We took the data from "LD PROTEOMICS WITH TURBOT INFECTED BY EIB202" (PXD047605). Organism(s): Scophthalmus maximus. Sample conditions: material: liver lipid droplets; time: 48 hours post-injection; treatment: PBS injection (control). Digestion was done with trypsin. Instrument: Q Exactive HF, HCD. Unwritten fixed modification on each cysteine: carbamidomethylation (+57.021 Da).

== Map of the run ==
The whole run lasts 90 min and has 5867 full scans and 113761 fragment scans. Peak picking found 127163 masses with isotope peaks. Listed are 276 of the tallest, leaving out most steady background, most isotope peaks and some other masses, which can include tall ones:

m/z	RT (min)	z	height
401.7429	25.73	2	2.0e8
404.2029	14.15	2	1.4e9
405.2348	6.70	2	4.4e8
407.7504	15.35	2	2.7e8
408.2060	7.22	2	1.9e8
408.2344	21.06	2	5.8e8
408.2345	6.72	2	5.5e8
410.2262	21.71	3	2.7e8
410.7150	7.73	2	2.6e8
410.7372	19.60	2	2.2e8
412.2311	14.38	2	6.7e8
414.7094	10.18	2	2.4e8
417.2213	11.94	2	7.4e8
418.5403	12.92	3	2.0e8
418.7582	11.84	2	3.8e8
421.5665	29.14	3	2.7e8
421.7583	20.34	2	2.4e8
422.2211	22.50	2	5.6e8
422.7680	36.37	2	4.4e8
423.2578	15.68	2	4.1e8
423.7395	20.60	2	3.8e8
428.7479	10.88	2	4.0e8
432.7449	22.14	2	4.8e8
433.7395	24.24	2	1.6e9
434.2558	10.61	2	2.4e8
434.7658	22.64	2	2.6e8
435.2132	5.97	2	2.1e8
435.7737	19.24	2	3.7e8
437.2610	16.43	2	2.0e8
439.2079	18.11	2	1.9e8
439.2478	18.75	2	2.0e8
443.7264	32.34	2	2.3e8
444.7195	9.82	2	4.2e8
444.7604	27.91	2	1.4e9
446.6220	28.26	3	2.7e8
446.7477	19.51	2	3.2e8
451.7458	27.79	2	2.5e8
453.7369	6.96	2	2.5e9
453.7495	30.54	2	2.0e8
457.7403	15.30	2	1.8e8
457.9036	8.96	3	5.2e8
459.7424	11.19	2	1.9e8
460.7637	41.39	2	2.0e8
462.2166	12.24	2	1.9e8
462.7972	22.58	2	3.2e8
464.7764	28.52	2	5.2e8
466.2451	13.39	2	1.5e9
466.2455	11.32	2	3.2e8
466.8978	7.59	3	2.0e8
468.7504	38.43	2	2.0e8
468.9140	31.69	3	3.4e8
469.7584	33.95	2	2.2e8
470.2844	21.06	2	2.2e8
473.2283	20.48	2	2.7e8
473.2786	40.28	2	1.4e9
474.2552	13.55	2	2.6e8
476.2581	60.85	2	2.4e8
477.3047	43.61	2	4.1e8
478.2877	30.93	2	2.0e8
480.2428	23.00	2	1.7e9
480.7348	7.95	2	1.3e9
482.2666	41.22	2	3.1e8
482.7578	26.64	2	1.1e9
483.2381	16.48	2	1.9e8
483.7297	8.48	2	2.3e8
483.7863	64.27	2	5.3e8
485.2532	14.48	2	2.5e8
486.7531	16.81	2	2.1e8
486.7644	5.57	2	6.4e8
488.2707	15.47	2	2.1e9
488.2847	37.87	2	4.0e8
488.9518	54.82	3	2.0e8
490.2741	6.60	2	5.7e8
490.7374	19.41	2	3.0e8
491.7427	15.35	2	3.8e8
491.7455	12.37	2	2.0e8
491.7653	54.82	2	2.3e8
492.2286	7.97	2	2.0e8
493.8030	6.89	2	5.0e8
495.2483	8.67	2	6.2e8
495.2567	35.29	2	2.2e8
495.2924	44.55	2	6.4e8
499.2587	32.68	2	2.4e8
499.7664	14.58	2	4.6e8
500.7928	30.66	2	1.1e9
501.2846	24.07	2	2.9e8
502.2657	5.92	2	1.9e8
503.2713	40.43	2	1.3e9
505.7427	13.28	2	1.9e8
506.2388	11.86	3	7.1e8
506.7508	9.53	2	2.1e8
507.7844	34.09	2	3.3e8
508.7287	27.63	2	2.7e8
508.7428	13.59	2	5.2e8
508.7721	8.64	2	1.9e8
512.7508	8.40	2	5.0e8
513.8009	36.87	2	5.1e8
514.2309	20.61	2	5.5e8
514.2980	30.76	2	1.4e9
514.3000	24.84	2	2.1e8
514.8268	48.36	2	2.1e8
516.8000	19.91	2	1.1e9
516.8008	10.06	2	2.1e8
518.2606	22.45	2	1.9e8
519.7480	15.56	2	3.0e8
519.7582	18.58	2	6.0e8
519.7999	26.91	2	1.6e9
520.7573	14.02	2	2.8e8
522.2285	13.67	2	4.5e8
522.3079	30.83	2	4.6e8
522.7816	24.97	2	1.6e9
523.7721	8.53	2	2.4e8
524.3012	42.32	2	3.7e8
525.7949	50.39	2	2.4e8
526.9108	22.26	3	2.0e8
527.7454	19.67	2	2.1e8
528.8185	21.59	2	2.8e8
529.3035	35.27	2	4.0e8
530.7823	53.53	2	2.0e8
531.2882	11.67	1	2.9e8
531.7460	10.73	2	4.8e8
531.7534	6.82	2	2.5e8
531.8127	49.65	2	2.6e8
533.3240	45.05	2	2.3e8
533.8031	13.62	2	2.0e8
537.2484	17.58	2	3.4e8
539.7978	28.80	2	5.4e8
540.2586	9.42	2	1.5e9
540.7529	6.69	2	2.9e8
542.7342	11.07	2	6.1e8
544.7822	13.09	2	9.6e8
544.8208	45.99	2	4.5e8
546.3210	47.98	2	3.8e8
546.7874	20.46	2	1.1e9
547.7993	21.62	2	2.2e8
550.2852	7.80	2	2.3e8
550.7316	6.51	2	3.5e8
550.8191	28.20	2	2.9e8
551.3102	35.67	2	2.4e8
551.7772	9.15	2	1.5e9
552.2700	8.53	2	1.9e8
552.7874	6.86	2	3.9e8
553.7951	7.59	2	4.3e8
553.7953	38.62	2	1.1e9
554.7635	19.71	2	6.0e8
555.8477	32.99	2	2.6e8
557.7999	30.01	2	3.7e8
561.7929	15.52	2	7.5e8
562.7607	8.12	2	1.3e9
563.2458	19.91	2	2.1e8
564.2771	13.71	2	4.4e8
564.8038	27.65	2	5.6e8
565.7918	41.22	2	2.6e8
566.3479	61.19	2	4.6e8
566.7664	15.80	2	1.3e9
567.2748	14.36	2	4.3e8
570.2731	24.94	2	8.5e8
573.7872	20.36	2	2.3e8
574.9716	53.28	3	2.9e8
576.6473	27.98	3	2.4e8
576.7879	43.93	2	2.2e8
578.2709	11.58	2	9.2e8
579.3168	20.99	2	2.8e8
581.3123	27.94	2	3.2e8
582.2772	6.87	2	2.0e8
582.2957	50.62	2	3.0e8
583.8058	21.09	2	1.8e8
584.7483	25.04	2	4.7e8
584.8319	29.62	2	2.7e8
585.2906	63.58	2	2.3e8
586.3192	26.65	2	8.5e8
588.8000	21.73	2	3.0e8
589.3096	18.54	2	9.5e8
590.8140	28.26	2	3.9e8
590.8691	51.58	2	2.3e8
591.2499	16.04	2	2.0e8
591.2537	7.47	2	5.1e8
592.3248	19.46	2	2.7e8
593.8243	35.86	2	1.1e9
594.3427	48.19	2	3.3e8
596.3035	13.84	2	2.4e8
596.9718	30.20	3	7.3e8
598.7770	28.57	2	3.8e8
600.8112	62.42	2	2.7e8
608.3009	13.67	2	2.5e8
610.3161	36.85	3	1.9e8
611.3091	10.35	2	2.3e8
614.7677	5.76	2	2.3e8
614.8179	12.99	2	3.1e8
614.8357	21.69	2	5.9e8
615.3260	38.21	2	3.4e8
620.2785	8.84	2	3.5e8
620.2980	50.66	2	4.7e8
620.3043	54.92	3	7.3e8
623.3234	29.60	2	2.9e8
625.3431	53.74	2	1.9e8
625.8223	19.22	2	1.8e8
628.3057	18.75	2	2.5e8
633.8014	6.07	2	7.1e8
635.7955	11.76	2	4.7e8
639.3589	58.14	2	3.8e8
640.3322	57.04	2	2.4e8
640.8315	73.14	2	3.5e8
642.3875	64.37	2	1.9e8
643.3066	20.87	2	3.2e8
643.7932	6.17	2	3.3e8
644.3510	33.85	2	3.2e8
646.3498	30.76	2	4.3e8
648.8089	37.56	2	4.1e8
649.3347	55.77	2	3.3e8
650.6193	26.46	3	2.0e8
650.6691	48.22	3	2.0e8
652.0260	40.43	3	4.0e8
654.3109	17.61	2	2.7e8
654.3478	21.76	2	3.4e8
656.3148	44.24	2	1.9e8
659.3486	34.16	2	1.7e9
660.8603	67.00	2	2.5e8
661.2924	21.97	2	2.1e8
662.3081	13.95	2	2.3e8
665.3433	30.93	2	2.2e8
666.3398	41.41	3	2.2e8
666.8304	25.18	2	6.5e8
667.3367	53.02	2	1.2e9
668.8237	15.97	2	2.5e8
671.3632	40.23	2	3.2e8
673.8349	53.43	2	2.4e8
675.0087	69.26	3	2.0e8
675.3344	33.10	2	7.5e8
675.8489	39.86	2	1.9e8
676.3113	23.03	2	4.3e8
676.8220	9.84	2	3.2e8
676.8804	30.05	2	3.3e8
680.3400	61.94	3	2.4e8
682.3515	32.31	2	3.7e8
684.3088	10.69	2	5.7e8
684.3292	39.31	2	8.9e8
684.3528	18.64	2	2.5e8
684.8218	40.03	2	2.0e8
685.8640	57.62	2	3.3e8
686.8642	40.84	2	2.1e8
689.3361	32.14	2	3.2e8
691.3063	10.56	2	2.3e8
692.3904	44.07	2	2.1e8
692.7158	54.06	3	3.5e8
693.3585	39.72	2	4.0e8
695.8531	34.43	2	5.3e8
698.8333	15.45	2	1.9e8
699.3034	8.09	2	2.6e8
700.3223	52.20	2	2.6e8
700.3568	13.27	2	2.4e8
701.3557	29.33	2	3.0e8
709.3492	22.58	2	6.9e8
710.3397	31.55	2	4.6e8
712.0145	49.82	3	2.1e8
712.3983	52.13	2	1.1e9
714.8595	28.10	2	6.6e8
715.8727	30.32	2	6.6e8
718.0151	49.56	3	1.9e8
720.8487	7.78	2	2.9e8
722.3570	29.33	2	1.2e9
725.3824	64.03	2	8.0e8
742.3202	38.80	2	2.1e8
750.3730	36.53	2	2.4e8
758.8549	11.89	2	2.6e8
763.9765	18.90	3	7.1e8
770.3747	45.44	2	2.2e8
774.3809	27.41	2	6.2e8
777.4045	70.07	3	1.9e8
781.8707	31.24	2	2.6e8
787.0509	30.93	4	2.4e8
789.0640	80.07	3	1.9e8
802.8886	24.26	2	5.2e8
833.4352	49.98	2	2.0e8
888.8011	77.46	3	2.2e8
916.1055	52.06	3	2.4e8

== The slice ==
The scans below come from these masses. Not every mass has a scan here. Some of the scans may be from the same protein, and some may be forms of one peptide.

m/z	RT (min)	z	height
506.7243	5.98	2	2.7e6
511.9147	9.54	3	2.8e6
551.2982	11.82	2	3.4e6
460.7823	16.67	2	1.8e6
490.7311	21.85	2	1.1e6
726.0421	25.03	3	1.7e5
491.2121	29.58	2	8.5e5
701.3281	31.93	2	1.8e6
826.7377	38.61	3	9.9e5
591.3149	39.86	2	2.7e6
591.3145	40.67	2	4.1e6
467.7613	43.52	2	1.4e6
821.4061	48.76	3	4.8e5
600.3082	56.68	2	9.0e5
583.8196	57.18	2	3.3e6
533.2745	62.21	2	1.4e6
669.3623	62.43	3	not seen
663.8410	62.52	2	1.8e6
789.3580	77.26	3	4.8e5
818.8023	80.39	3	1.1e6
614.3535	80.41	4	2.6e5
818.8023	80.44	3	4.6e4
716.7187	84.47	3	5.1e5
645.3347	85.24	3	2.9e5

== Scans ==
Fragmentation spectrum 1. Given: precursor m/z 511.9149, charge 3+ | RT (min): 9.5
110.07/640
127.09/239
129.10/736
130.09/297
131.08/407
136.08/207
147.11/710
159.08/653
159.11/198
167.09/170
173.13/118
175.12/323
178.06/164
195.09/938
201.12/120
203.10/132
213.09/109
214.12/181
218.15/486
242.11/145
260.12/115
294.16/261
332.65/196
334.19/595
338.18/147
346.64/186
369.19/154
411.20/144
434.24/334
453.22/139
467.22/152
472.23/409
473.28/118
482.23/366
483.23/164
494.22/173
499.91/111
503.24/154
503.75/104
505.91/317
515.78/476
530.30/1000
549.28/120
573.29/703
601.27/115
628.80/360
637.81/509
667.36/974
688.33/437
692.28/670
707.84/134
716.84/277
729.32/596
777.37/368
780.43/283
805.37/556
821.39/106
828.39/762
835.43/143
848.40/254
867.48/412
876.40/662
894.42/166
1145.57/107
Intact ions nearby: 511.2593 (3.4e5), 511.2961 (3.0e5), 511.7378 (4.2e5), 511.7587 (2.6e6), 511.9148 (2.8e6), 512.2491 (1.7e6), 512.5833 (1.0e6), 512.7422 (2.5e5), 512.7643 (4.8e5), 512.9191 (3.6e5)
Ion assignments: y(1)+ +R = 175.12 | y(4)+ +QVA = 473.28 | y(5)+ +G = 530.30 | y(6)+ +H = 667.36 | y(6)++ = 334.19 | y(8)+ +SI = 867.48 | y(8)++ = 434.24 | y(9)++ +Y = 515.78 | y(10)+ +D = 1145.57 | y(10)++ = 573.29 | y(11)++ +E = 637.81 | y(12)++ +T = 688.33 | y(13)++ +G = 716.84 | b(2)+ +TG = 159.08 | b(3)+ +T = 260.12 | y(11)-H2O++ = 628.80 | y(13)-H2O++ = 707.84 | b(3)-H2O+ = 242.11 | a(2)+ = 131.08 | p-H2O+++ = 505.91 | int(SI-CO) = 173.13 | int(SI) = 201.12 | immonium H = 110.07 | immonium Y = 136.08
Likeliest peptide: TGTEDYSIHGQVAR [99%]
From: Abhydrolase domain containing 6, acylglycerol lipase (LOC118309476, A0A8D2ZPE0)
Likely interfering peptide: GHVFDEYR (2+), giving b(2)+ = 195.09 | b(3)+ = 294.16 | y(2)+ = 338.18 | y(3)+ = 467.22 | y(5)+ = 729.32 | y(6)+ = 828.39

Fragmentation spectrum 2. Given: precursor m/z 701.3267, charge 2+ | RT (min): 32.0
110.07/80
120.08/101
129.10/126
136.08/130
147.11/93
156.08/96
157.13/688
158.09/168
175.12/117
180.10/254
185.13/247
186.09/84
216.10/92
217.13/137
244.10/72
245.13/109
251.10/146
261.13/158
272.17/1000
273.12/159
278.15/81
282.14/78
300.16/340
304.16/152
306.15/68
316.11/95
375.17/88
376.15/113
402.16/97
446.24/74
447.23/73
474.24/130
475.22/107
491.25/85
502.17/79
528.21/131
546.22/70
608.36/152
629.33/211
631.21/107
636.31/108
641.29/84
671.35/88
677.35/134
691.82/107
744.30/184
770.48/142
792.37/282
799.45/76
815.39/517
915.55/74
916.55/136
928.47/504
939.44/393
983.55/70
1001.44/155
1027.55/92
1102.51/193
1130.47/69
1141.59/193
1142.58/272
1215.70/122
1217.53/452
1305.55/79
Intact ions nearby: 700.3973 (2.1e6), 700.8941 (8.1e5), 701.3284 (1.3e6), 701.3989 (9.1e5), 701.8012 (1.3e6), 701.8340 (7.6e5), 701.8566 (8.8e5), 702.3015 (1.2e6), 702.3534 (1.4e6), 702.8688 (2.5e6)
Ion assignments: y(1)+ +K = 147.11 | y(4)+ +NTE = 491.25 | y(6)+ +SV = 677.35 | y(7)+ +D = 792.37 | y(8)+ +F = 939.44 | y(9)+ +Y = 1102.51 | y(10)+ +D = 1217.53 | b(2)+ +AI = 185.13 | b(3)+ +D = 300.16 | y(1)-H2O+ = 129.10 | b(3)-H2O+ = 282.14 | a(2)+ = 157.13 | immonium F = 120.08 | immonium Y = 136.08
Likeliest peptide: AIDYFDSVNTEK [90%]
From: Uncharacterized protein (SMAX5B_003146, A0A2U9D2T4)
Likely interfering peptide: IM[+15.9949]NVIGEPIDER (2+), giving y(1)+ = 175.12 | b(2)+ = 261.13 | y(2)+ = 304.16 | b(3)+ = 375.17 | b(4)+ = 474.24 | y(5)+ = 629.33 | y(7)+ = 815.39 | y(8)+ = 928.47 | y(10)+ = 1141.59

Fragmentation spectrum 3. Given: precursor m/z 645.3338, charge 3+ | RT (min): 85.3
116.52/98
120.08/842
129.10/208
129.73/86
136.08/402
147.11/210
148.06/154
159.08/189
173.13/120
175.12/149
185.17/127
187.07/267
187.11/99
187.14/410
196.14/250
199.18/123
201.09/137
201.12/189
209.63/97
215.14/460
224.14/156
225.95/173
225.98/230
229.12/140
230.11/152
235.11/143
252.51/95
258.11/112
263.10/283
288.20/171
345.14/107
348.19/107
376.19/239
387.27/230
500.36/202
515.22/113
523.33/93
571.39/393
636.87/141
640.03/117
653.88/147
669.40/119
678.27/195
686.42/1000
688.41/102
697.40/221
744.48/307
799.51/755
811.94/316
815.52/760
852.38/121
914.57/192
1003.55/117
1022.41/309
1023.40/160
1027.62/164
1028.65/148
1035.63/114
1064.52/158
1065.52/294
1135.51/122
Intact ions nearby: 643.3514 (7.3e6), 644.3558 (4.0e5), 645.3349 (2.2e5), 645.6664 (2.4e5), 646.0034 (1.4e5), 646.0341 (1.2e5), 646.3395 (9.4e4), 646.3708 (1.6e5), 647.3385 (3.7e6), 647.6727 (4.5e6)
Ion assignments: y(1)+ +R = 175.12 | y(2)+ +L = 288.20 | y(3)+ +V = 387.27 | y(4)+ +L = 500.36 | y(5)+ +A = 571.39 | y(6)+ +D = 686.42 | y(7)+ +L = 799.51 | y(9)+ +DI = 1027.62 | b(2)+ +DA = 187.07 | b(3)+ +A = 258.11 | b(5)+ +EQ = 515.22 | b(6)+ +Y = 678.27 | b(9)+ +TQD = 1022.41 | y(6)-NH3+ = 669.40 | a(2)+ = 159.08 | a(3)+ = 230.11 | int(TQD) = 345.14 | immonium Y = 136.08
Likeliest peptide: DAAEQYTQDILDALVLR [99%]
From: Putative zinc finger protein 592 (SMAX5B_009993, A0A2U9BYG6)

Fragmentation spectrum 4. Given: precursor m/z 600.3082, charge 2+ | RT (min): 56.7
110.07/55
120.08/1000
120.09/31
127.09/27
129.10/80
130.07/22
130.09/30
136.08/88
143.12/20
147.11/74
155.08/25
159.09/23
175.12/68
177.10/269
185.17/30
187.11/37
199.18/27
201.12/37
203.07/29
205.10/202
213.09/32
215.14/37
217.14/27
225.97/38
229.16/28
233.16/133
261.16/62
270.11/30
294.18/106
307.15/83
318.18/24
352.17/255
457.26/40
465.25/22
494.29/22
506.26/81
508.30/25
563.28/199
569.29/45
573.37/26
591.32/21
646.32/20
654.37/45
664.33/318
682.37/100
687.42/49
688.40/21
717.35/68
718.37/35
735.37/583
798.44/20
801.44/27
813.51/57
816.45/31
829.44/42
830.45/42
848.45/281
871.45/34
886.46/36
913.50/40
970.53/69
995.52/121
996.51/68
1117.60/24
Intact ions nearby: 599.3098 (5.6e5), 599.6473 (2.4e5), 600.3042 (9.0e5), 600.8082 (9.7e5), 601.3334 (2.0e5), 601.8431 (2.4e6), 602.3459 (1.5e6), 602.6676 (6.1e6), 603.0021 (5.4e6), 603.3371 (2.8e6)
Ion assignments: y(1)+ +K = 147.11 | y(2)+ +F = 294.18 | y(4)+ +PD = 506.26 | y(5)+ +G = 563.28 | y(6)+ +T = 664.33 | y(7)+ +A = 735.37 | y(8)+ +L = 848.45 | y(9)+ +F = 995.52 | b(2)+ +GF = 205.10 | b(3)+ +F = 352.17 | b(4)+ +L = 465.25 | y(1)-H2O+ = 129.10 | y(1)-NH3+ = 130.09 | y(6)-H2O+ = 646.32 | y(7)-H2O+ = 717.35 | y(8)-H2O+ = 830.45 | a(2)+ = 177.10 | int(GP-CO) = 127.09 | int(GP) = 155.08 | int(PD) = 213.09 | int(FL-CO) = 233.16 | int(FL) = 261.16 | int(GPD) = 270.11 | immonium F = 120.08
Likeliest peptide: GFFLATGPDFK [99%]
From: glycerophosphocholine cholinephosphodiesterase (enpp6, A0A8D3CTX0)
Likely interfering peptide: REPWLFGPENTALIR (3+), giving y(1)+ = 175.12 | b(4)+ = 569.29 | y(5)+ = 573.37 | b(5)+ = 682.37 | y(6)+ = 687.42 | b(6)+ = 829.44 | b(7)+ = 886.46 | y(8)+ = 913.50 | y(9)+ = 970.53 | y(10)+ = 1117.60

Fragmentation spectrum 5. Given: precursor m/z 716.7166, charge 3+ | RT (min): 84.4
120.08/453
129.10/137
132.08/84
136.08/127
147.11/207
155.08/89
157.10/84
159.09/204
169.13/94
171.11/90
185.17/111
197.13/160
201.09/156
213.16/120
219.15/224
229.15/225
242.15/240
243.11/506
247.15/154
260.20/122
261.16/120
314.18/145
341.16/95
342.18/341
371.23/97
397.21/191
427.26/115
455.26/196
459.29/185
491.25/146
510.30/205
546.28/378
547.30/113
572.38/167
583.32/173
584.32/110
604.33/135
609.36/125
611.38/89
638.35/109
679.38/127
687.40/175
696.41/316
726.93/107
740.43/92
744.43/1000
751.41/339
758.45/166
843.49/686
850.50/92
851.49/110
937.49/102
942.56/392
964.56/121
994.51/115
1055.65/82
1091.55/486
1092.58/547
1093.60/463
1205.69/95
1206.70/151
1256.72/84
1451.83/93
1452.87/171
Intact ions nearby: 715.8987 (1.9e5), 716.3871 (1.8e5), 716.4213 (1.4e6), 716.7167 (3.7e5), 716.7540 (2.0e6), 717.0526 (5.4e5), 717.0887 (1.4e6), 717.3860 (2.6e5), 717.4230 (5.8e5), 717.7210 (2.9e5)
Ion assignments: y(1)+ +K = 147.11 | y(2)+ +N = 261.16 | y(4)+ +TE = 491.25 | y(5)+ +I = 604.33 | y(6)+ +F = 751.41 | y(7)+ +W = 937.49 | y(8)+ +G = 994.51 | y(9)+ +P = 1091.55 | y(9)++ = 546.28 | b(2)+ +FV = 247.15 | b(7)+ = 758.45 | y(1)-H2O+ = 129.10 | b(7)-H2O+ = 740.43 | a(2)+ = 219.15 | int(PGW) = 341.16 | int(VAEP) = 397.21 | immonium F = 120.08 | immonium W = 159.09
Likeliest peptide: FVSPLTLVAEPGWFITENK [99%]
From: glycerophosphocholine cholinephosphodiesterase (enpp6, A0A8D3CTX0)

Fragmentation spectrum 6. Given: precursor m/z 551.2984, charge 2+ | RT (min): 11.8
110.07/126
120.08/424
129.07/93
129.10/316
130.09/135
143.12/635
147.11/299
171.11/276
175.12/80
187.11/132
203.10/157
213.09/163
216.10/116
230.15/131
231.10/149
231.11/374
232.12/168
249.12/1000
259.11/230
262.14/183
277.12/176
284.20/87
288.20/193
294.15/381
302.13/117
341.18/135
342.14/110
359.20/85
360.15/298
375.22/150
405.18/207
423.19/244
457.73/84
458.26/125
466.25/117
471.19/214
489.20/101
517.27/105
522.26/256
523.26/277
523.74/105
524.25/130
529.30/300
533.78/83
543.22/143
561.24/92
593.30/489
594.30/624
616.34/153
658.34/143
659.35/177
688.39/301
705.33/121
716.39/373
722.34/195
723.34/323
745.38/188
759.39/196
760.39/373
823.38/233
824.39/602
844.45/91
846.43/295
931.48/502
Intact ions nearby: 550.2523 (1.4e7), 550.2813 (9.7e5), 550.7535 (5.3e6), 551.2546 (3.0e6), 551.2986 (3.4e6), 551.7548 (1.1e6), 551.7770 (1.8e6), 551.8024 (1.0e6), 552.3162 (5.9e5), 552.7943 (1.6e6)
Ion assignments: y(1)+ +K = 147.11 | y(2)+ +D = 262.14 | y(3)+ +L = 375.22 | y(6)+ +NQV = 716.39 | y(7)+ +Q = 844.45 | y(8)+ +S = 931.48 | y(8)++ = 466.25 | b(2)+ +GL = 171.11 | y(1)-H2O+ = 129.10 | y(1)-NH3+ = 130.09 | y(8)-NH3++ = 457.73 | a(2)+ = 143.12 | a(3)+ = 230.15
Likeliest peptide: GLSQNQVLDK [99%]
From: sphinganine-1-phosphate aldolase (SMAX5B_008726, A0A2U9CHI2)
Likely interfering peptide: EFTEAVEM[+15.9949]K (2+), giving b(2)+ = 277.12 | y(2)+ = 294.15 | y(3)+ = 423.19 | y(4)+ = 522.26 | y(5)+ = 593.30 | y(6)+ = 722.34 | y(7)+ = 823.38

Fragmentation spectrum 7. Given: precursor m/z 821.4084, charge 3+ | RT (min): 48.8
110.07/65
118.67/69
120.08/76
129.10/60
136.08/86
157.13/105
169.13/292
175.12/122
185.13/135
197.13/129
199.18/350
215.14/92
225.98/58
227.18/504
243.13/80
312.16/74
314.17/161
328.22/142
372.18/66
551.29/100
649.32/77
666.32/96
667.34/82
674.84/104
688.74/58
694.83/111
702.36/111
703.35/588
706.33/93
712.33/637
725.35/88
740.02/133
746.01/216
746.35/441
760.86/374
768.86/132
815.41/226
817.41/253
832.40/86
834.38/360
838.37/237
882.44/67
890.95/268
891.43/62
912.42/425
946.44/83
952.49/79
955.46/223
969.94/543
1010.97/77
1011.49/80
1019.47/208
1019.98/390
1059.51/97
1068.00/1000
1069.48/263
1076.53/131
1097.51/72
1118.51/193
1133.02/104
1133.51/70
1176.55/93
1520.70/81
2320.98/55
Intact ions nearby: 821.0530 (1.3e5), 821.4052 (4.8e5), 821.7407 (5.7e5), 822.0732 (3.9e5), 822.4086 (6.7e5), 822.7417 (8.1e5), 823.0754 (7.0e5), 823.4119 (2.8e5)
Ion assignments: y(1)+ +R = 175.12 | y(4)+ +TFQ = 551.29 | y(5)+ +D = 666.32 | y(7)+ +GD = 838.37 | y(13)++ = 725.35 | y(14)++ +S = 768.86 | y(15)++ +M = 834.38 | y(17)++ +GV = 912.42 | y(18)++ +D = 969.94 | y(19)++ +V = 1019.47 | y(20)++ +P = 1068.00 | y(20)+++ = 712.33 | y(21)++ +T = 1118.51 | b(2)+ +LL = 227.18 | b(3)+ +T = 328.22 | y(19)-NH3++ = 1010.97 | a(2)+ = 199.18 | p-H2O+++ = 815.41 | int(PV-CO) = 169.13 | int(PV) = 197.13 | int(LT) = 215.14 | int(PVD) = 312.16 | immonium F = 120.08
Likeliest peptide: LLTPVDGVMSSGVRPN[+0.9840]GDDTFQR [90%]
From: Uncharacterized protein (SMAX5B_003146, A0A2U9D2T4)

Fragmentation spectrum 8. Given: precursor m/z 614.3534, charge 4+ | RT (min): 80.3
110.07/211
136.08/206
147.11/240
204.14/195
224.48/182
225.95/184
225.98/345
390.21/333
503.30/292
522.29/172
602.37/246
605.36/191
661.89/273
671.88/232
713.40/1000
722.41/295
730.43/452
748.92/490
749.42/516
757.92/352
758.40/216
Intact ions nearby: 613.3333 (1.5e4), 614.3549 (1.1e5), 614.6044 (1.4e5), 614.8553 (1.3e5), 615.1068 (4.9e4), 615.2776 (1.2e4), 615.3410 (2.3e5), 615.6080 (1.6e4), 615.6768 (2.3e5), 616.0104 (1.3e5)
Ion assignments: y(1)+ +K = 147.11 | y(2)+ +G = 204.14 | y(3)+ +W = 390.21 | y(4)+ +I = 503.30 | y(5)+ +V = 602.37 | y(6)+ +Q = 730.43 | b(12)++ = 671.88 | b(13)++ +T = 722.41 | b(14)++ +A = 757.92 | y(6)-NH3+ = 713.40 | b(14)-H2O++ = 748.92 | b(14)-NH3++ = 749.42 | immonium H = 110.07
Likeliest peptide: SIHALQESLHLITAPLQVIWGK [90%]
From: Abhydrolase domain containing 6, acylglycerol lipase (LOC118309476, A0A8D2ZPE0)

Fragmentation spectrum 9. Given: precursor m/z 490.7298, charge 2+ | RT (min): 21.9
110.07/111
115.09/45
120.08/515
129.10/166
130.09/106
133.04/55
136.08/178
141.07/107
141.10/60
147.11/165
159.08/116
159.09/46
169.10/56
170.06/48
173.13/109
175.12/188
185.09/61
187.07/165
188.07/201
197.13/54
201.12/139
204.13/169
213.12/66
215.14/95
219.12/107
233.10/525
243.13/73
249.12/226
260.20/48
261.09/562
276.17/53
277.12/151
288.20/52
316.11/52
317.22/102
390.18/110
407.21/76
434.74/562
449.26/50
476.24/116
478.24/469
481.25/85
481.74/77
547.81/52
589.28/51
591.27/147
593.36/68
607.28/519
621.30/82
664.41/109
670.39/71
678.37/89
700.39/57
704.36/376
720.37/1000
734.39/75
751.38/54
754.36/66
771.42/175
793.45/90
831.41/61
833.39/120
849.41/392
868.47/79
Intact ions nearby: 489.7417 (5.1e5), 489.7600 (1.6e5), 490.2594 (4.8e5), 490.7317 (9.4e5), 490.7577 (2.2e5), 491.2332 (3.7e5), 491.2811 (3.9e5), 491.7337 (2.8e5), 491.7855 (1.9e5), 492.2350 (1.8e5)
Ion assignments: y(1)+ +R = 175.12 | y(2)+ +T = 276.17 | y(3)+ +M = 407.21 | y(4)+ +A = 478.24 | y(5)+ +E = 607.28 | y(6)+ +L = 720.37 | y(7)+ +E = 849.41 | b(2)+ +ME = 261.09 | y(3)-NH3+ = 390.18 | y(5)-H2O+ = 589.28 | y(7)-H2O+ = 831.41 | a(2)+ = 233.10
Likeliest peptide: MELEAMTR [99%]
From: Dolichyl-diphosphooligosaccharide--protein glycosyltransferase subunit TMEM258 (SMAX5B_010119, A0A2U9BVU5)
Likely interfering peptide: ADEAYLIGK (2+), giving y(1)+ = 147.11 | b(2)+ = 187.07 | y(2)+ = 204.13 | b(3)+ = 316.11 | y(3)+ = 317.22 | y(5)+ = 593.36 | y(7)+ = 793.45

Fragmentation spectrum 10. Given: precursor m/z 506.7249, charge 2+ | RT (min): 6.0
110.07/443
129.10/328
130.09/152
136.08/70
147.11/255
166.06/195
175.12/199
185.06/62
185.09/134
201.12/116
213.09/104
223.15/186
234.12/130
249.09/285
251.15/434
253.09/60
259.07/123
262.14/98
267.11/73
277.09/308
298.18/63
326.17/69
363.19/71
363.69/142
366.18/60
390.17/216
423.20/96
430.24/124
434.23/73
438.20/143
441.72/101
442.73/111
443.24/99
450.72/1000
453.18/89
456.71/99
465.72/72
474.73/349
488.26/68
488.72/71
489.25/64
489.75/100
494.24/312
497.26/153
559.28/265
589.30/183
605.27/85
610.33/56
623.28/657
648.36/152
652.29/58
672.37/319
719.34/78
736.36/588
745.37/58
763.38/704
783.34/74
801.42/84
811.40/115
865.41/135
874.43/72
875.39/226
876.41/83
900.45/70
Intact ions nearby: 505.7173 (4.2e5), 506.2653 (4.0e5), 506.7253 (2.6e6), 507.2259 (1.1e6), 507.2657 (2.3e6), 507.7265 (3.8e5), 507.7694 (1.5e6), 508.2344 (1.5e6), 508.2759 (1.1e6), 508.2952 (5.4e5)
Ion assignments: y(1)+ +R = 175.12 | y(3)+ +M[+15.9949]T = 423.20 | y(4)+ +A = 494.24 | y(5)+ +E = 623.28 | y(6)+ +L = 736.36 | y(7)+ +E = 865.41 | b(2)+ +M[+15.9949]E = 277.09 | b(3)+ +L = 390.17 | y(4)-CH4SO+ = 430.24 | y(5)-CH4SO+ = 559.28 | y(5)-H2O+ = 605.27 | y(6)-CH4SO+ = 672.37 | y(6)-NH3+ = 719.34 | b(2)-CH4SO+ = 213.09 | b(2)-H2O+ = 259.07 | b(3)-CH4SO+ = 326.17 | a(2)+ = 249.09 | p-CH4SO++ = 474.73
Likeliest peptide: M[+15.9949]ELEAM[+15.9949]TR [99%]
From: Dolichyl-diphosphooligosaccharide--protein glycosyltransferase subunit TMEM258 (SMAX5B_010119, A0A2U9BVU5)
Likely interfering peptide: LHDTLATDK (2+), giving y(1)+ = 147.11 | b(2)+ = 251.15 | y(2)+ = 262.14 | y(3)+ = 363.19 | y(4)+ = 434.23 | y(6)+ = 648.36 | y(7)+ = 763.38

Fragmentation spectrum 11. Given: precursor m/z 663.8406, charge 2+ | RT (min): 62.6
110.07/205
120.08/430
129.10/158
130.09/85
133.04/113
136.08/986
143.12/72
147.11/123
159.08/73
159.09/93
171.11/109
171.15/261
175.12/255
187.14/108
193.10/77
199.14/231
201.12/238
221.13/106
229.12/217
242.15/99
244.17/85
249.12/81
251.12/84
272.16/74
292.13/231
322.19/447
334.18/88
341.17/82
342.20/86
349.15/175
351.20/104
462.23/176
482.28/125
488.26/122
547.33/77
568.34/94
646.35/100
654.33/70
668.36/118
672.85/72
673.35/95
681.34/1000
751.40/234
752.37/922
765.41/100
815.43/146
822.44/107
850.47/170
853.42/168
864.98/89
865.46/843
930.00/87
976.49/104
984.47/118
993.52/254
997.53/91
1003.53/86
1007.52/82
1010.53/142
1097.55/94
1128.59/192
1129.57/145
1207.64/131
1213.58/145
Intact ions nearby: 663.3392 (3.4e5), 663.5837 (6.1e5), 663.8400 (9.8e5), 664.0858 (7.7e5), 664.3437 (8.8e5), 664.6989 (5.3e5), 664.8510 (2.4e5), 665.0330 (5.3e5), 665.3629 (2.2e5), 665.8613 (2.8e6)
Ion assignments: y(1)+ +R = 175.12 | y(2)+ +F = 322.19 | y(5)+ +PFD = 681.34 | y(5)++ = 341.17 | y(6)+ +A = 752.37 | y(7)+ +L = 865.46 | y(8)+ +Q = 993.52 | b(2)+ +LG = 171.11 | b(3)+ +Y = 334.18 | b(4)+ +Q = 462.23 | b(6)+ +LA = 646.35 | y(8)-NH3+ = 976.49 | y(8)-H2O++ = 488.26 | a(2)+ = 143.12 | int(QL) = 242.15 | int(YQ) = 292.13 | int(GYQ) = 349.15 | immonium F = 120.08 | immonium Y = 136.08
Likeliest peptide: LGYQLAPFDFR [90%]
From: sphinganine-1-phosphate aldolase (SMAX5B_008726, A0A2U9CHI2)
Likely interfering peptide: TGLCSQFEVTALHSLGQGPWGLHR (4+), giving b(2)+ = 159.08 | b(3)+ = 272.16 | y(4)+ = 482.28 | y(5)+ = 668.36 | y(6)+ = 765.41 | y(9)+ = 1007.52 | y(11)+ = 1207.64

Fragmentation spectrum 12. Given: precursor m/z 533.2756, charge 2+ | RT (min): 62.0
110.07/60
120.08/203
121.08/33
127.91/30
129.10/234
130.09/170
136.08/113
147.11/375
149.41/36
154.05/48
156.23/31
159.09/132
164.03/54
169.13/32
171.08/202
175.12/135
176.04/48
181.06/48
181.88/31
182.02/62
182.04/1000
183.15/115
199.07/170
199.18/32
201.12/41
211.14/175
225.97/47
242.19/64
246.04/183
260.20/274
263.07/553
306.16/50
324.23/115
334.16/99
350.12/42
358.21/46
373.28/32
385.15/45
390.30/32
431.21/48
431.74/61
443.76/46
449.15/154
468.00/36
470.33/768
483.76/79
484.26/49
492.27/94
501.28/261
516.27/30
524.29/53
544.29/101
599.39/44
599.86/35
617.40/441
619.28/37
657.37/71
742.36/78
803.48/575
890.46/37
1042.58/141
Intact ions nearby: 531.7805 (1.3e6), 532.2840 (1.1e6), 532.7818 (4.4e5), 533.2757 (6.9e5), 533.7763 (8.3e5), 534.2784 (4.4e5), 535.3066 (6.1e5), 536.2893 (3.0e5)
Ion assignments: y(1)+ +K = 147.11 | y(2)+ +I = 260.20 | y(3)+ +I = 373.28 | y(4)+ +P = 470.33 | y(5)+ +F = 617.40 | y(6)+ +W = 803.48 | b(2)+ +DM[+15.9949] = 263.07 | b(3)+ +W = 449.15 | y(1)-H2O+ = 129.10 | y(1)-NH3+ = 130.09 | y(2)-H2O+ = 242.19 | b(2)-CH4SO+ = 199.07 | b(3)-CH4SO+ = 385.15 | b(6)-CH4SO+ = 742.36 | p-CH4SO++ = 501.28 | int(PI-CO) = 183.15 | int(PI) = 211.14 | int(WF-CO) = 306.16 | int(PII) = 324.23 | int(WF) = 334.16 | int(FPI) = 358.21 | int(WFP) = 431.21 | int(WFPI) = 544.29 | immonium F = 120.08 | immonium W = 159.09 | immonium F isotope = 121.08
Likeliest peptide: DM[+15.9949]WFPIIK [99%]
From: Abhydrolase domain containing 6, acylglycerol lipase (LOC118309476, A0A8D2ZPE0)

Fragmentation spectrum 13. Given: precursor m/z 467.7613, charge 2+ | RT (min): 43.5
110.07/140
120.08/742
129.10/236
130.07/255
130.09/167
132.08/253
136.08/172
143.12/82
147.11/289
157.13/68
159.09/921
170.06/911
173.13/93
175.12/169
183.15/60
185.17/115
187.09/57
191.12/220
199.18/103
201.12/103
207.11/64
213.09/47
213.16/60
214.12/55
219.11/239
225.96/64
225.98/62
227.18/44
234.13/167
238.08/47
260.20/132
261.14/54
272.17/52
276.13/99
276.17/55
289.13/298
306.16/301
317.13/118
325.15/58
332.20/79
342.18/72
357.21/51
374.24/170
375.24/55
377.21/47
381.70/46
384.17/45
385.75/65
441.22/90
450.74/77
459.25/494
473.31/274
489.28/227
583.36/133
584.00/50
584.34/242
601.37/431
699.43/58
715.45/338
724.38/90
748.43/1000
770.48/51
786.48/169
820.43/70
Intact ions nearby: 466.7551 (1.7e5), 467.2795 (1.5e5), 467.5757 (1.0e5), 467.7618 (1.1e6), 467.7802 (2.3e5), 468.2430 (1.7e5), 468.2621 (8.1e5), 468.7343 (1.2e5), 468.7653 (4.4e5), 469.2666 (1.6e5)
Ion assignments: y(1)+ +K = 147.11 | y(2)+ +L = 260.20 | y(3)+ +N = 374.24 | y(4)+ +V = 473.31 | y(5)+ +Q = 601.37 | y(6)+ +F = 748.43 | y(1)-H2O+ = 129.10 | y(1)-NH3+ = 130.09 | y(3)-NH3+ = 357.21 | y(5)-NH3+ = 584.34 | a(2)+ = 306.16 | p-NH3++ = 459.25 | int(VN) = 214.12 | int(FQ) = 276.13 | int(QVN) = 342.18 | immonium F = 120.08 | immonium W = 159.09
Likeliest peptide: WFQVNLK [99%]
From: Uncharacterized protein (SMAX5B_003146, A0A2U9D2T4)

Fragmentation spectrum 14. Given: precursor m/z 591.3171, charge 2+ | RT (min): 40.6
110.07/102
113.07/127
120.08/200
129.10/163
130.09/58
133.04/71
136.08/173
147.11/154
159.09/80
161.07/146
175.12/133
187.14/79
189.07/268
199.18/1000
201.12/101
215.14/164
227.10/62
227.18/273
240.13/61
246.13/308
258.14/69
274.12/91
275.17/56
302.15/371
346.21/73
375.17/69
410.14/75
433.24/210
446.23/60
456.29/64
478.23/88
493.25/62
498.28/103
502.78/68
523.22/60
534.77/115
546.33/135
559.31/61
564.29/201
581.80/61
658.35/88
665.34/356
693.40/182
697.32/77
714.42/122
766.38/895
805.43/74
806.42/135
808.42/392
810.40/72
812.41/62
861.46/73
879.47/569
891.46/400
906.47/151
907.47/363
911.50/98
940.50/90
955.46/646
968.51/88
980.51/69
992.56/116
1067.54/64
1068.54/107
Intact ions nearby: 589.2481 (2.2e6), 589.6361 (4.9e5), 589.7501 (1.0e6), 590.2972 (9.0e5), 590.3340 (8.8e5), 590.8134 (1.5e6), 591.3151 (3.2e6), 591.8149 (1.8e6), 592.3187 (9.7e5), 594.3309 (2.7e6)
Ion assignments: y(1)+ +K = 147.11 | y(2)+ +Q = 275.17 | y(3)+ +A = 346.21 | y(4)+ +S = 433.24 | y(5)+ +L = 546.33 | y(6)+ +F = 693.40 | y(7)+ +D = 808.42 | y(8)+ +M[+15.9949] = 955.46 | y(8)++ = 478.23 | y(9)+ +I = 1068.54 | y(9)++ = 534.77 | b(2)+ +LI = 227.18 | b(8)+ = 907.47 | y(1)-H2O+ = 129.10 | y(1)-NH3+ = 130.09 | y(2)-NH3+ = 258.14 | y(8)-CH4SO+ = 891.46 | y(8)-CH4SO++ = 446.23 | y(9)-CH4SO++ = 502.78 | a(2)+ = 199.18 | a(8)+ = 879.47 | int(M[+15.9949]DF) = 410.14 | int(IM[+15.9949]DF) = 523.22 | immonium F = 120.08
Likeliest peptide: LIM[+15.9949]DFLSAQK [99%]
From: Abhydrolase domain containing 6, acylglycerol lipase (LOC118309476, A0A8D2ZPE0)

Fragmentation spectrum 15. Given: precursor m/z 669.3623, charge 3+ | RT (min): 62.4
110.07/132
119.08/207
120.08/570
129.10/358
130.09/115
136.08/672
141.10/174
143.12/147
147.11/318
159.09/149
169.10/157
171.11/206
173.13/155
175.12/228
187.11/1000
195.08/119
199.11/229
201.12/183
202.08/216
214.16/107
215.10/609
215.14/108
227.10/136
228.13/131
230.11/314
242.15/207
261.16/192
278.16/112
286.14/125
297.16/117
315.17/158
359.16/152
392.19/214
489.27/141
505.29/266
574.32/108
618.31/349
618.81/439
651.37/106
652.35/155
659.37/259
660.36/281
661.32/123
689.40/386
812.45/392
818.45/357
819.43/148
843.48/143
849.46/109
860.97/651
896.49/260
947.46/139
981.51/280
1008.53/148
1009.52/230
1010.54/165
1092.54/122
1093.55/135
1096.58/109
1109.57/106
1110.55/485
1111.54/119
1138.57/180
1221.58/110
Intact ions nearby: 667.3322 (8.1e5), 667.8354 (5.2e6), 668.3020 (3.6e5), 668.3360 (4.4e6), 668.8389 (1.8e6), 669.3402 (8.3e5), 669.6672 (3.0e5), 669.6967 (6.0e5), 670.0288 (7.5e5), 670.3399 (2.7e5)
Ion assignments: y(1)+ +K = 147.11 | y(2)+ +N = 261.16 | y(4)+ +LD = 489.27 | y(6)+ +GL = 659.37 | y(15)++ = 812.45 | y(16)++ +P = 860.97 | y(16)+++ = 574.32 | y(17)++ +A = 896.49 | b(2)+ +DV = 215.10 | b(3)+ +A = 286.14 | y(1)-H2O+ = 129.10 | y(1)-NH3+ = 130.09 | y(3)-NH3+ = 359.16 | a(2)+ = 187.11 | int(AIG) = 242.15 | immonium H = 110.07 | immonium F = 120.08
Likeliest peptide: DVAPPGIHQFTAIGLLDNK [90%]
From: Uncharacterized protein (SMAX5B_003146, A0A2U9D2T4)

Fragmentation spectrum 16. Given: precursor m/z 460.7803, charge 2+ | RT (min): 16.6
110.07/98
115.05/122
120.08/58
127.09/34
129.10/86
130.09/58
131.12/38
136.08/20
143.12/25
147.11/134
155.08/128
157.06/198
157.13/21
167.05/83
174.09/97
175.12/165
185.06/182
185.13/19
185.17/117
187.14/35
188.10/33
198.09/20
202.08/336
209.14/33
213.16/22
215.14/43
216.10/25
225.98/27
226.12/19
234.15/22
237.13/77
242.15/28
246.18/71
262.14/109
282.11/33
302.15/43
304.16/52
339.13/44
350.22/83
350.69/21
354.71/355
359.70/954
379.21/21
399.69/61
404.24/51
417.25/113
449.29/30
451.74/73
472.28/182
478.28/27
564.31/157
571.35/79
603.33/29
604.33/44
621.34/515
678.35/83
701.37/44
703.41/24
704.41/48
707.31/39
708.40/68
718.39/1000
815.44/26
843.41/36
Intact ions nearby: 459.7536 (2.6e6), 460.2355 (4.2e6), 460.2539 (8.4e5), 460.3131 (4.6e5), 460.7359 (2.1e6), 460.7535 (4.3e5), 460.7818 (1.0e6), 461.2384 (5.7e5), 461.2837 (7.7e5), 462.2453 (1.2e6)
Ion assignments: y(1)+ +K = 147.11 | y(2)+ +D = 262.14 | y(4)+ +PL = 472.28 | y(5)+ +V = 571.35 | y(6)+ +H = 708.40 | y(6)++ = 354.71 | y(7)++ +V = 404.24 | b(2)+ +LV = 213.16 | b(3)+ +H = 350.22 | b(4)+ +V = 449.29 | y(1)-H2O+ = 129.10 | y(1)-NH3+ = 130.09 | a(2)+ = 185.17 | immonium H = 110.07
Likeliest peptide: LVHVPLDK [99%]
From: sphinganine-1-phosphate aldolase (SMAX5B_008726, A0A2U9CHI2)
Likely interfering peptide: SNPGFLER (2+), giving y(1)+ = 175.12 | b(2)+ = 202.08 | y(2)+ = 304.16 | y(3)+ = 417.25 | y(4)+ = 564.31 | y(5)+ = 621.34 | y(6)+ = 718.39

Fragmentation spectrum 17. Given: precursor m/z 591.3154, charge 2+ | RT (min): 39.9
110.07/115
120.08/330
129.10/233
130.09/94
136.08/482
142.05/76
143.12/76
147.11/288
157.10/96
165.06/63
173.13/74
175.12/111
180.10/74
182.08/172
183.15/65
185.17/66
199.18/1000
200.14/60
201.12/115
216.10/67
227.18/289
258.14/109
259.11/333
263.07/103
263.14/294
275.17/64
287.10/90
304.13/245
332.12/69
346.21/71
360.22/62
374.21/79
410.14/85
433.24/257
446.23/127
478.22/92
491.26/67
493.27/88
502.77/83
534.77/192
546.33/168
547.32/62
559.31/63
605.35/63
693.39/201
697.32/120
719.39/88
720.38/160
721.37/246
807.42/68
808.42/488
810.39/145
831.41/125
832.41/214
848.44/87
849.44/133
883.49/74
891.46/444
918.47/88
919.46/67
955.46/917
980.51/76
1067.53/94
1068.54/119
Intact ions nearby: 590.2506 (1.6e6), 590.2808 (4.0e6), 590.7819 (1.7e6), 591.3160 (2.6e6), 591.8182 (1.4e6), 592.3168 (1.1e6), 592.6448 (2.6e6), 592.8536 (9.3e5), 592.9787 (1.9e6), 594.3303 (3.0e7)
Same precursor as scan 14. Shared peaks include scan 14's y(3)+, y(4)+, y(5)+, y(6)+, y(7)+, y(8)+, y(9)+ and y(9)++.
Ion assignments: y(1)+ +K = 147.11 | y(2)+ +Q = 275.17 | y(3)+ +A = 346.21 | y(4)+ +S = 433.24 | y(5)+ +L = 546.33 | y(6)+ +F = 693.39 | y(7)+ +D = 808.42 | y(8)+ +M[+15.9949] = 955.46 | y(9)+ +I = 1068.54 | y(9)++ = 534.77 | b(2)+ +LI = 227.18 | b(3)+ +M[+15.9949] = 374.21 | y(1)-H2O+ = 129.10 | y(1)-NH3+ = 130.09 | y(2)-NH3+ = 258.14 | y(8)-CH4SO+ = 891.46 | y(9)-CH4SO++ = 502.77 | a(2)+ = 199.18 | int(LS-CO) = 173.13 | int(LS) = 201.12 | int(M[+15.9949]D) = 263.07 | int(M[+15.9949]DF) = 410.14 | immonium F = 120.08
Likeliest peptide: LIM[+15.9949]DFLSAQK [99%]
From: Abhydrolase domain containing 6, acylglycerol lipase (LOC118309476, A0A8D2ZPE0)

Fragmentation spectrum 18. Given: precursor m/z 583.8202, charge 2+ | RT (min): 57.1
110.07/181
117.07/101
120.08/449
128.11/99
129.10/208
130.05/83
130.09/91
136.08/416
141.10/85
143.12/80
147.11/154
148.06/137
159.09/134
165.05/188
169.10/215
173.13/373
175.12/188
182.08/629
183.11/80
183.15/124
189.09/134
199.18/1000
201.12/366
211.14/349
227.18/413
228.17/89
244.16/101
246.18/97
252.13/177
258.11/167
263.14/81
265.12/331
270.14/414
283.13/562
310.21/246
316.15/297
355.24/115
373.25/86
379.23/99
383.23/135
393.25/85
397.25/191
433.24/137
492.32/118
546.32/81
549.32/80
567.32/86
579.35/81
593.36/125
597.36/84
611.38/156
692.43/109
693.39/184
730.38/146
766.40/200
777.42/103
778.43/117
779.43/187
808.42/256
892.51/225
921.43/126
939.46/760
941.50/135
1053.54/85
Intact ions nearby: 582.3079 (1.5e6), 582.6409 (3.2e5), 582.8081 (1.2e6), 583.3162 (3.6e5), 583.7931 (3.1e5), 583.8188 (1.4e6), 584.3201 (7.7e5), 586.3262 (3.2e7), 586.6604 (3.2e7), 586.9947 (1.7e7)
Ion assignments: y(1)+ +K = 147.11 | y(4)+ +SAQ = 433.24 | y(5)+ +L = 546.32 | y(6)+ +F = 693.39 | y(7)+ +D = 808.42 | y(8)+ +M = 939.46 | b(2)+ +LI = 227.18 | y(1)-H2O+ = 129.10 | y(1)-NH3+ = 130.09 | a(2)+ = 199.18 | immonium F = 120.08
Likeliest peptide: LIMDFLSAQK isolated at M+1 [99%]
From: Abhydrolase domain containing 6, acylglycerol lipase (LOC118309476, A0A8D2ZPE0)

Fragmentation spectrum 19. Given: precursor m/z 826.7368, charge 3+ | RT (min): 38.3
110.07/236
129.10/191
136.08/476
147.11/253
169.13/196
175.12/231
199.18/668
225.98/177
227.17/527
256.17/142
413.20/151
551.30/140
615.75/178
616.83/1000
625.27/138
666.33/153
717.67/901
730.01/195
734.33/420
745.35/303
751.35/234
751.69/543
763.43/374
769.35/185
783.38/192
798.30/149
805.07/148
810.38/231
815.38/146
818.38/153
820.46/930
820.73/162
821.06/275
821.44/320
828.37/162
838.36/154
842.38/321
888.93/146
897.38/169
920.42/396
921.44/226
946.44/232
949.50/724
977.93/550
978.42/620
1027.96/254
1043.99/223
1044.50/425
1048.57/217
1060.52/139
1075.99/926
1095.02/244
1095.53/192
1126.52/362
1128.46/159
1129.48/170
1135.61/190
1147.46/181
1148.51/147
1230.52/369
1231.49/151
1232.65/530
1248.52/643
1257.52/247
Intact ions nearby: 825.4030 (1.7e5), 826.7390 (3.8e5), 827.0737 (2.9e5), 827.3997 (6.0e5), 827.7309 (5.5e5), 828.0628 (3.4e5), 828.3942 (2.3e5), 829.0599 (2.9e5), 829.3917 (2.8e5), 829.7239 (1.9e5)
Compared with scan 7, this peptide measures about 15.99 Da heavier. The peaks in common include that scan's b(2)+, y(1)+, y(4)+, y(5)+ and y(7)+. Moved by the same mass, divided by the ion's charge: scan 7's y(15)++ to 842.38, y(17)++ to 920.42, y(18)++ to 977.93, y(20)++ to 1075.99, y(20)+++ to 717.67.
Ion assignments: y(1)+ +R = 175.12 | y(4)+ +TFQ = 551.30 | y(5)+ +D = 666.33 | y(7)+ +GD = 838.36 | y(15)++ = 842.38 | y(17)++ +GV = 920.42 | y(18)++ +D = 977.93 | y(20)++ +PV = 1075.99 | y(20)+++ = 717.67 | y(21)++ +T = 1126.52 | y(21)+++ = 751.35 | b(2)+ +LL = 227.17 | y(15)-CH4SO++ = 810.38 | a(2)+ = 199.18 | p-H2O+++ = 820.73 | p-NH3+++ = 821.06 | int(TPVD) = 413.20 | y(21)+++ isotope = 751.69
Likeliest peptide: LLTPVDGVM[+15.9949]SSGVRPN[+0.9840]GDDTFQR [80%]
From: Uncharacterized protein (SMAX5B_003146, A0A2U9D2T4), if the peptide is right

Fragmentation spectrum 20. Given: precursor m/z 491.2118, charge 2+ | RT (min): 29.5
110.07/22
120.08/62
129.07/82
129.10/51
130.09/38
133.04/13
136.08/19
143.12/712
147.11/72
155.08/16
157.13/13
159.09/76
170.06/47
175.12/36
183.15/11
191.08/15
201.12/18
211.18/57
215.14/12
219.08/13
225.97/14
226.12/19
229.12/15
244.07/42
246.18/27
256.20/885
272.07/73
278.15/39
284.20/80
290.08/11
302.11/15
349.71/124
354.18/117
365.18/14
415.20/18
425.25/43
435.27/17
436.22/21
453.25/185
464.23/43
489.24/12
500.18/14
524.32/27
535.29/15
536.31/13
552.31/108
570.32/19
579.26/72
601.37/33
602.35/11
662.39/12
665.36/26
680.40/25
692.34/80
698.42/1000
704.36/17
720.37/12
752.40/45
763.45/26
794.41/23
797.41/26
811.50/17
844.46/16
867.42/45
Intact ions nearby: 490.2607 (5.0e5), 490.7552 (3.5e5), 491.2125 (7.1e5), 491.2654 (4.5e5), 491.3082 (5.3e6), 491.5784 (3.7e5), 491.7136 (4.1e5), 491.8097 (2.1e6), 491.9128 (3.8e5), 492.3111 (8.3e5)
Ion assignments: y(1)+ +K = 147.11 | y(2)+ +M = 278.15 | y(3)+ +W = 464.23 | y(4)+ +D = 579.26 | y(5)+ +L = 692.34 | b(2)+ +EC = 290.08 | y(1)-H2O+ = 129.10 | y(1)-NH3+ = 130.09 | b(2)-H2O+ = 272.07 | b(4)-H2O+ = 500.18 | immonium C(cam) = 133.04 | immonium W = 159.09
Likeliest peptide: ECLDWMK [90%]
From: Uncharacterized protein (SMAX5B_003146, A0A2U9D2T4)

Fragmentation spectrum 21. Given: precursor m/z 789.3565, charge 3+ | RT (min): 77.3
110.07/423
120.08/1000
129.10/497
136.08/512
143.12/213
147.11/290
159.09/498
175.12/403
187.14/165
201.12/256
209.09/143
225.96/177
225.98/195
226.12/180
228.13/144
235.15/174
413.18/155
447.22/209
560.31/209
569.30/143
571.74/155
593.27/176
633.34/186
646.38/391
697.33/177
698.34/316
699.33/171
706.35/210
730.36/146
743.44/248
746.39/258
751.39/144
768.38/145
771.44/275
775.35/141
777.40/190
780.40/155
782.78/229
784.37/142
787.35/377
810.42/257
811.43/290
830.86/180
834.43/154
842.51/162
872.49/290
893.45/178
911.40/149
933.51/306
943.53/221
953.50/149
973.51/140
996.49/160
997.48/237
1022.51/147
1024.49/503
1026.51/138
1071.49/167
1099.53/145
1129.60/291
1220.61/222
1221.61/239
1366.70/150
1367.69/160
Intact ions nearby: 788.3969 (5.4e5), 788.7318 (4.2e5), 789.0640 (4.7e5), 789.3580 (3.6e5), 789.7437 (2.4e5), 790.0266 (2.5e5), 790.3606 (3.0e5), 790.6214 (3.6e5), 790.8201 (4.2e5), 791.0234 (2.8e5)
Ion assignments: no assignments
Likeliest peptide: unassigned

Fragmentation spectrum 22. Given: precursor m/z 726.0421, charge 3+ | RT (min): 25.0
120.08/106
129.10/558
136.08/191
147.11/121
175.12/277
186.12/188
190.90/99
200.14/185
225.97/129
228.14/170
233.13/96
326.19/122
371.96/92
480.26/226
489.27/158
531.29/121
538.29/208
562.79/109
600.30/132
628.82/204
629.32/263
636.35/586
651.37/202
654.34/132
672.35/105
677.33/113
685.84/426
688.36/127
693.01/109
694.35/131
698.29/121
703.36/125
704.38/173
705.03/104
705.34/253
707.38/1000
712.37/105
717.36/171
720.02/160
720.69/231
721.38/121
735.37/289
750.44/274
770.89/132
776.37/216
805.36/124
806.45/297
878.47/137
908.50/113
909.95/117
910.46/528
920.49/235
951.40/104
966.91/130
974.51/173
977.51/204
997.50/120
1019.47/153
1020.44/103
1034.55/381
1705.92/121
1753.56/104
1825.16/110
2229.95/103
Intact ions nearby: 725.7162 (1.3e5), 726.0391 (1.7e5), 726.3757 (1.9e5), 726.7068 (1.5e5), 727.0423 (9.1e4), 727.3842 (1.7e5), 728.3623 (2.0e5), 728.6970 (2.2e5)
Ion assignments: y(1)+ +R = 175.12 | y(4)+ +YAA = 480.26 | y(6)+ +GV = 636.35 | y(7)+ +A = 707.38 | y(8)+ +V = 806.45 | y(9)+ +N = 920.49 | y(10)+ +G = 977.51 | y(10)++ = 489.27 | y(11)+ +G = 1034.55 | b(4)+ = 538.29 | b(5)+ +L = 651.37 | b(5)++ = 326.19 | b(6)+ +V = 750.44 | b(8)+ +GT = 908.50 | b(11)++ +SM[+15.9949]G = 600.30 | b(12)++ +G = 628.82 | b(13)++ +N = 685.84 | b(14)++ +V = 735.37 | b(15)++ +A = 770.89 | b(10)-H2O++ = 562.79 | b(13)-NH3++ = 677.33 | p-H2O+++ = 720.02 | int(VAG) = 228.14 | immonium F = 120.08 | immonium Y = 136.08 | b(12)++ isotope = 629.32
Likeliest peptide: RPFHLVGTSM[+15.9949]GGNVAGVYAAR [99%]
From: Abhydrolase domain containing 6, acylglycerol lipase (LOC118309476, A0A8D2ZPE0)

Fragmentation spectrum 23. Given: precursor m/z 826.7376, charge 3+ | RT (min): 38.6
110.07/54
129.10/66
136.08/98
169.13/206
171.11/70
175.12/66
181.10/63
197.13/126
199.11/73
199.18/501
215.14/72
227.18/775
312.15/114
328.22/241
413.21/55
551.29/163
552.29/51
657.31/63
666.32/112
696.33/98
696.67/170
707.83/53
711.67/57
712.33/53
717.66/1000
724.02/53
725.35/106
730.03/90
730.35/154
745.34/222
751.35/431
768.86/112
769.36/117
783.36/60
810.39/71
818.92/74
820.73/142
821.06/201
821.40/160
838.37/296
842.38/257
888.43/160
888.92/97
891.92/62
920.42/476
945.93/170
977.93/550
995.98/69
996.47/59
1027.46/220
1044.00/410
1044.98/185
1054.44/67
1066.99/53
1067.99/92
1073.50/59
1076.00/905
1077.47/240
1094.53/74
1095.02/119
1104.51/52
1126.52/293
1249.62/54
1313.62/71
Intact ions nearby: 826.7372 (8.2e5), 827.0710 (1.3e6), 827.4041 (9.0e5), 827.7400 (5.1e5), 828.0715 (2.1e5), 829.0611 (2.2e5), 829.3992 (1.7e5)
Relative to scan 7, this peptide measures about 15.99 Da heavier. Shared peaks include that scan's b(2)+, b(3)+, y(1)+, y(4)+, y(5)+, y(7)+, y(13)++ and y(14)++. Shifted by that mass, divided by the ion's charge: scan 7's y(15)++ to 842.38, y(17)++ to 920.42, y(18)++ to 977.93, y(19)++ to 1027.46, y(20)++ to 1076.00.
Ion assignments: y(1)+ +R = 175.12 | y(4)+ +TFQ = 551.29 | y(5)+ +D = 666.32 | y(7)+ +GD = 838.37 | y(13)++ = 725.35 | y(14)++ +S = 768.86 | y(15)++ +M[+15.9949] = 842.38 | y(16)++ +V = 891.92 | y(17)++ +G = 920.42 | y(18)++ +D = 977.93 | y(19)++ +V = 1027.46 | y(20)++ +P = 1076.00 | y(20)+++ = 717.66 | y(21)++ +T = 1126.52 | y(21)+++ = 751.35 | b(2)+ +LL = 227.18 | b(3)+ +T = 328.22 | y(18)-CH4SO++ = 945.93 | y(20)-H2O++ = 1066.99 | y(21)-CH4SO++ = 1094.53 | a(2)+ = 199.18 | p-H2O+++ = 820.73 | p-NH3+++ = 821.06 | int(PV-CO) = 169.13 | int(TP-CO) = 171.11 | int(TP-H2O) = 181.10 | int(PV) = 197.13 | int(TP) = 199.11 | int(LT) = 215.14 | int(PVD) = 312.15 | int(TPVD) = 413.21 | y(14)++ isotope = 769.36 | y(21)-CH4SO++ isotope = 1095.02
Likeliest peptide: LLTPVDGVM[+15.9949]SSGVRPN[+0.9840]GDDTFQR [90%]
From: Uncharacterized protein (SMAX5B_003146, A0A2U9D2T4)

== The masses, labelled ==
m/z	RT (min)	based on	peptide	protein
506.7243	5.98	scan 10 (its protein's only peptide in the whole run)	M[+15.9949]ELEAM[+15.9949]TR	Dolichyl-diphosphooligosaccharide--protein glycosyltransferase subunit TMEM258 (A0A2U9BVU5) (rests on one peptide)
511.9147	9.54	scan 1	TGTEDYSIHGQVAR	Abhydrolase domain containing 6, acylglycerol lipase (A0A8D2ZPE0)
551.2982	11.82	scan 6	GLSQNQVLDK	sphinganine-1-phosphate aldolase (A0A2U9CHI2)
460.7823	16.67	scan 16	LVHVPLDK	sphinganine-1-phosphate aldolase (A0A2U9CHI2)
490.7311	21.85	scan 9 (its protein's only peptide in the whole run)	MELEAMTR	Dolichyl-diphosphooligosaccharide--protein glycosyltransferase subunit TMEM258 (A0A2U9BVU5) (rests on one peptide)
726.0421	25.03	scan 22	RPFHLVGTSM[+15.9949]GGNVAGVYAAR	Abhydrolase domain containing 6, acylglycerol lipase (A0A8D2ZPE0)
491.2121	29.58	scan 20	ECLDWMK	Uncharacterized protein (A0A2U9D2T4)
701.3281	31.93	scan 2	AIDYFDSVNTEK	Uncharacterized protein (A0A2U9D2T4)
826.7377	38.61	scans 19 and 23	LLTPVDGVM[+15.9949]SSGVRPN[+0.9840]GDDTFQR	Uncharacterized protein (A0A2U9D2T4)
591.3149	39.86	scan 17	LIM[+15.9949]DFLSAQK	Abhydrolase domain containing 6, acylglycerol lipase (A0A8D2ZPE0)
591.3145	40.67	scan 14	LIM[+15.9949]DFLSAQK	Abhydrolase domain containing 6, acylglycerol lipase (A0A8D2ZPE0)
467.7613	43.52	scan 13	WFQVNLK	Uncharacterized protein (A0A2U9D2T4)
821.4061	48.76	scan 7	LLTPVDGVMSSGVRPN[+0.9840]GDDTFQR	Uncharacterized protein (A0A2U9D2T4)
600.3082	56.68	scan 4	GFFLATGPDFK	enpp6
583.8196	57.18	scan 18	LIMDFLSAQK isolated at M+1	Abhydrolase domain containing 6, acylglycerol lipase (A0A8D2ZPE0)
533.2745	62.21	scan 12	DM[+15.9949]WFPIIK	Abhydrolase domain containing 6, acylglycerol lipase (A0A8D2ZPE0)
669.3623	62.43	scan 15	DVAPPGIHQFTAIGLLDNK	Uncharacterized protein (A0A2U9D2T4)
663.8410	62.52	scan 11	LGYQLAPFDFR	sphinganine-1-phosphate aldolase (A0A2U9CHI2)
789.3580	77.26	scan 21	not assigned	-
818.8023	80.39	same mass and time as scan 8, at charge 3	SIHALQESLHLITAPLQVIWGK	Abhydrolase domain containing 6, acylglycerol lipase (A0A8D2ZPE0)
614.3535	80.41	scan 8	SIHALQESLHLITAPLQVIWGK	Abhydrolase domain containing 6, acylglycerol lipase (A0A8D2ZPE0)
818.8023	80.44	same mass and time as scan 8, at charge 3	SIHALQESLHLITAPLQVIWGK	Abhydrolase domain containing 6, acylglycerol lipase (A0A8D2ZPE0)
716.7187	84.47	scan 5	FVSPLTLVAEPGWFITENK	enpp6
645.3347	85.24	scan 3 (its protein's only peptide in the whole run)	DAAEQYTQDILDALVLR	Putative zinc finger protein 592 (A0A2U9BYG6) (rests on one peptide)

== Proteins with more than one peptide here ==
- Scans 1, 8, 12, 14, 17, 18 and 22: 5 peptides of Abhydrolase domain containing 6, acylglycerol lipase (LOC118309476, A0A8D2ZPE0). These scans cover residues 85-92, 114-127, 140-160, 255-276 and 319-328 of its 339 residues.
- Scans 2, 7, 13, 15, 20 and 23: 5 peptides of Uncharacterized protein (SMAX5B_003146, A0A2U9D2T4). These scans cover residues 391-421, 450-456, 545-551 and 606-628 of its 801 residues. Scan 19 may belong here too.
- Scans 4 and 5: 2 peptides of glycerophosphocholine cholinephosphodiesterase (enpp6, A0A8D3CTX0). These scans cover residues 321-339 and 371-381 of its 453 residues.
- Scans 6, 11 and 16: 3 peptides of sphinganine-1-phosphate aldolase (SMAX5B_008726, A0A2U9CHI2). These scans cover residues 168-177, 305-312 and 379-389 of its 618 residues.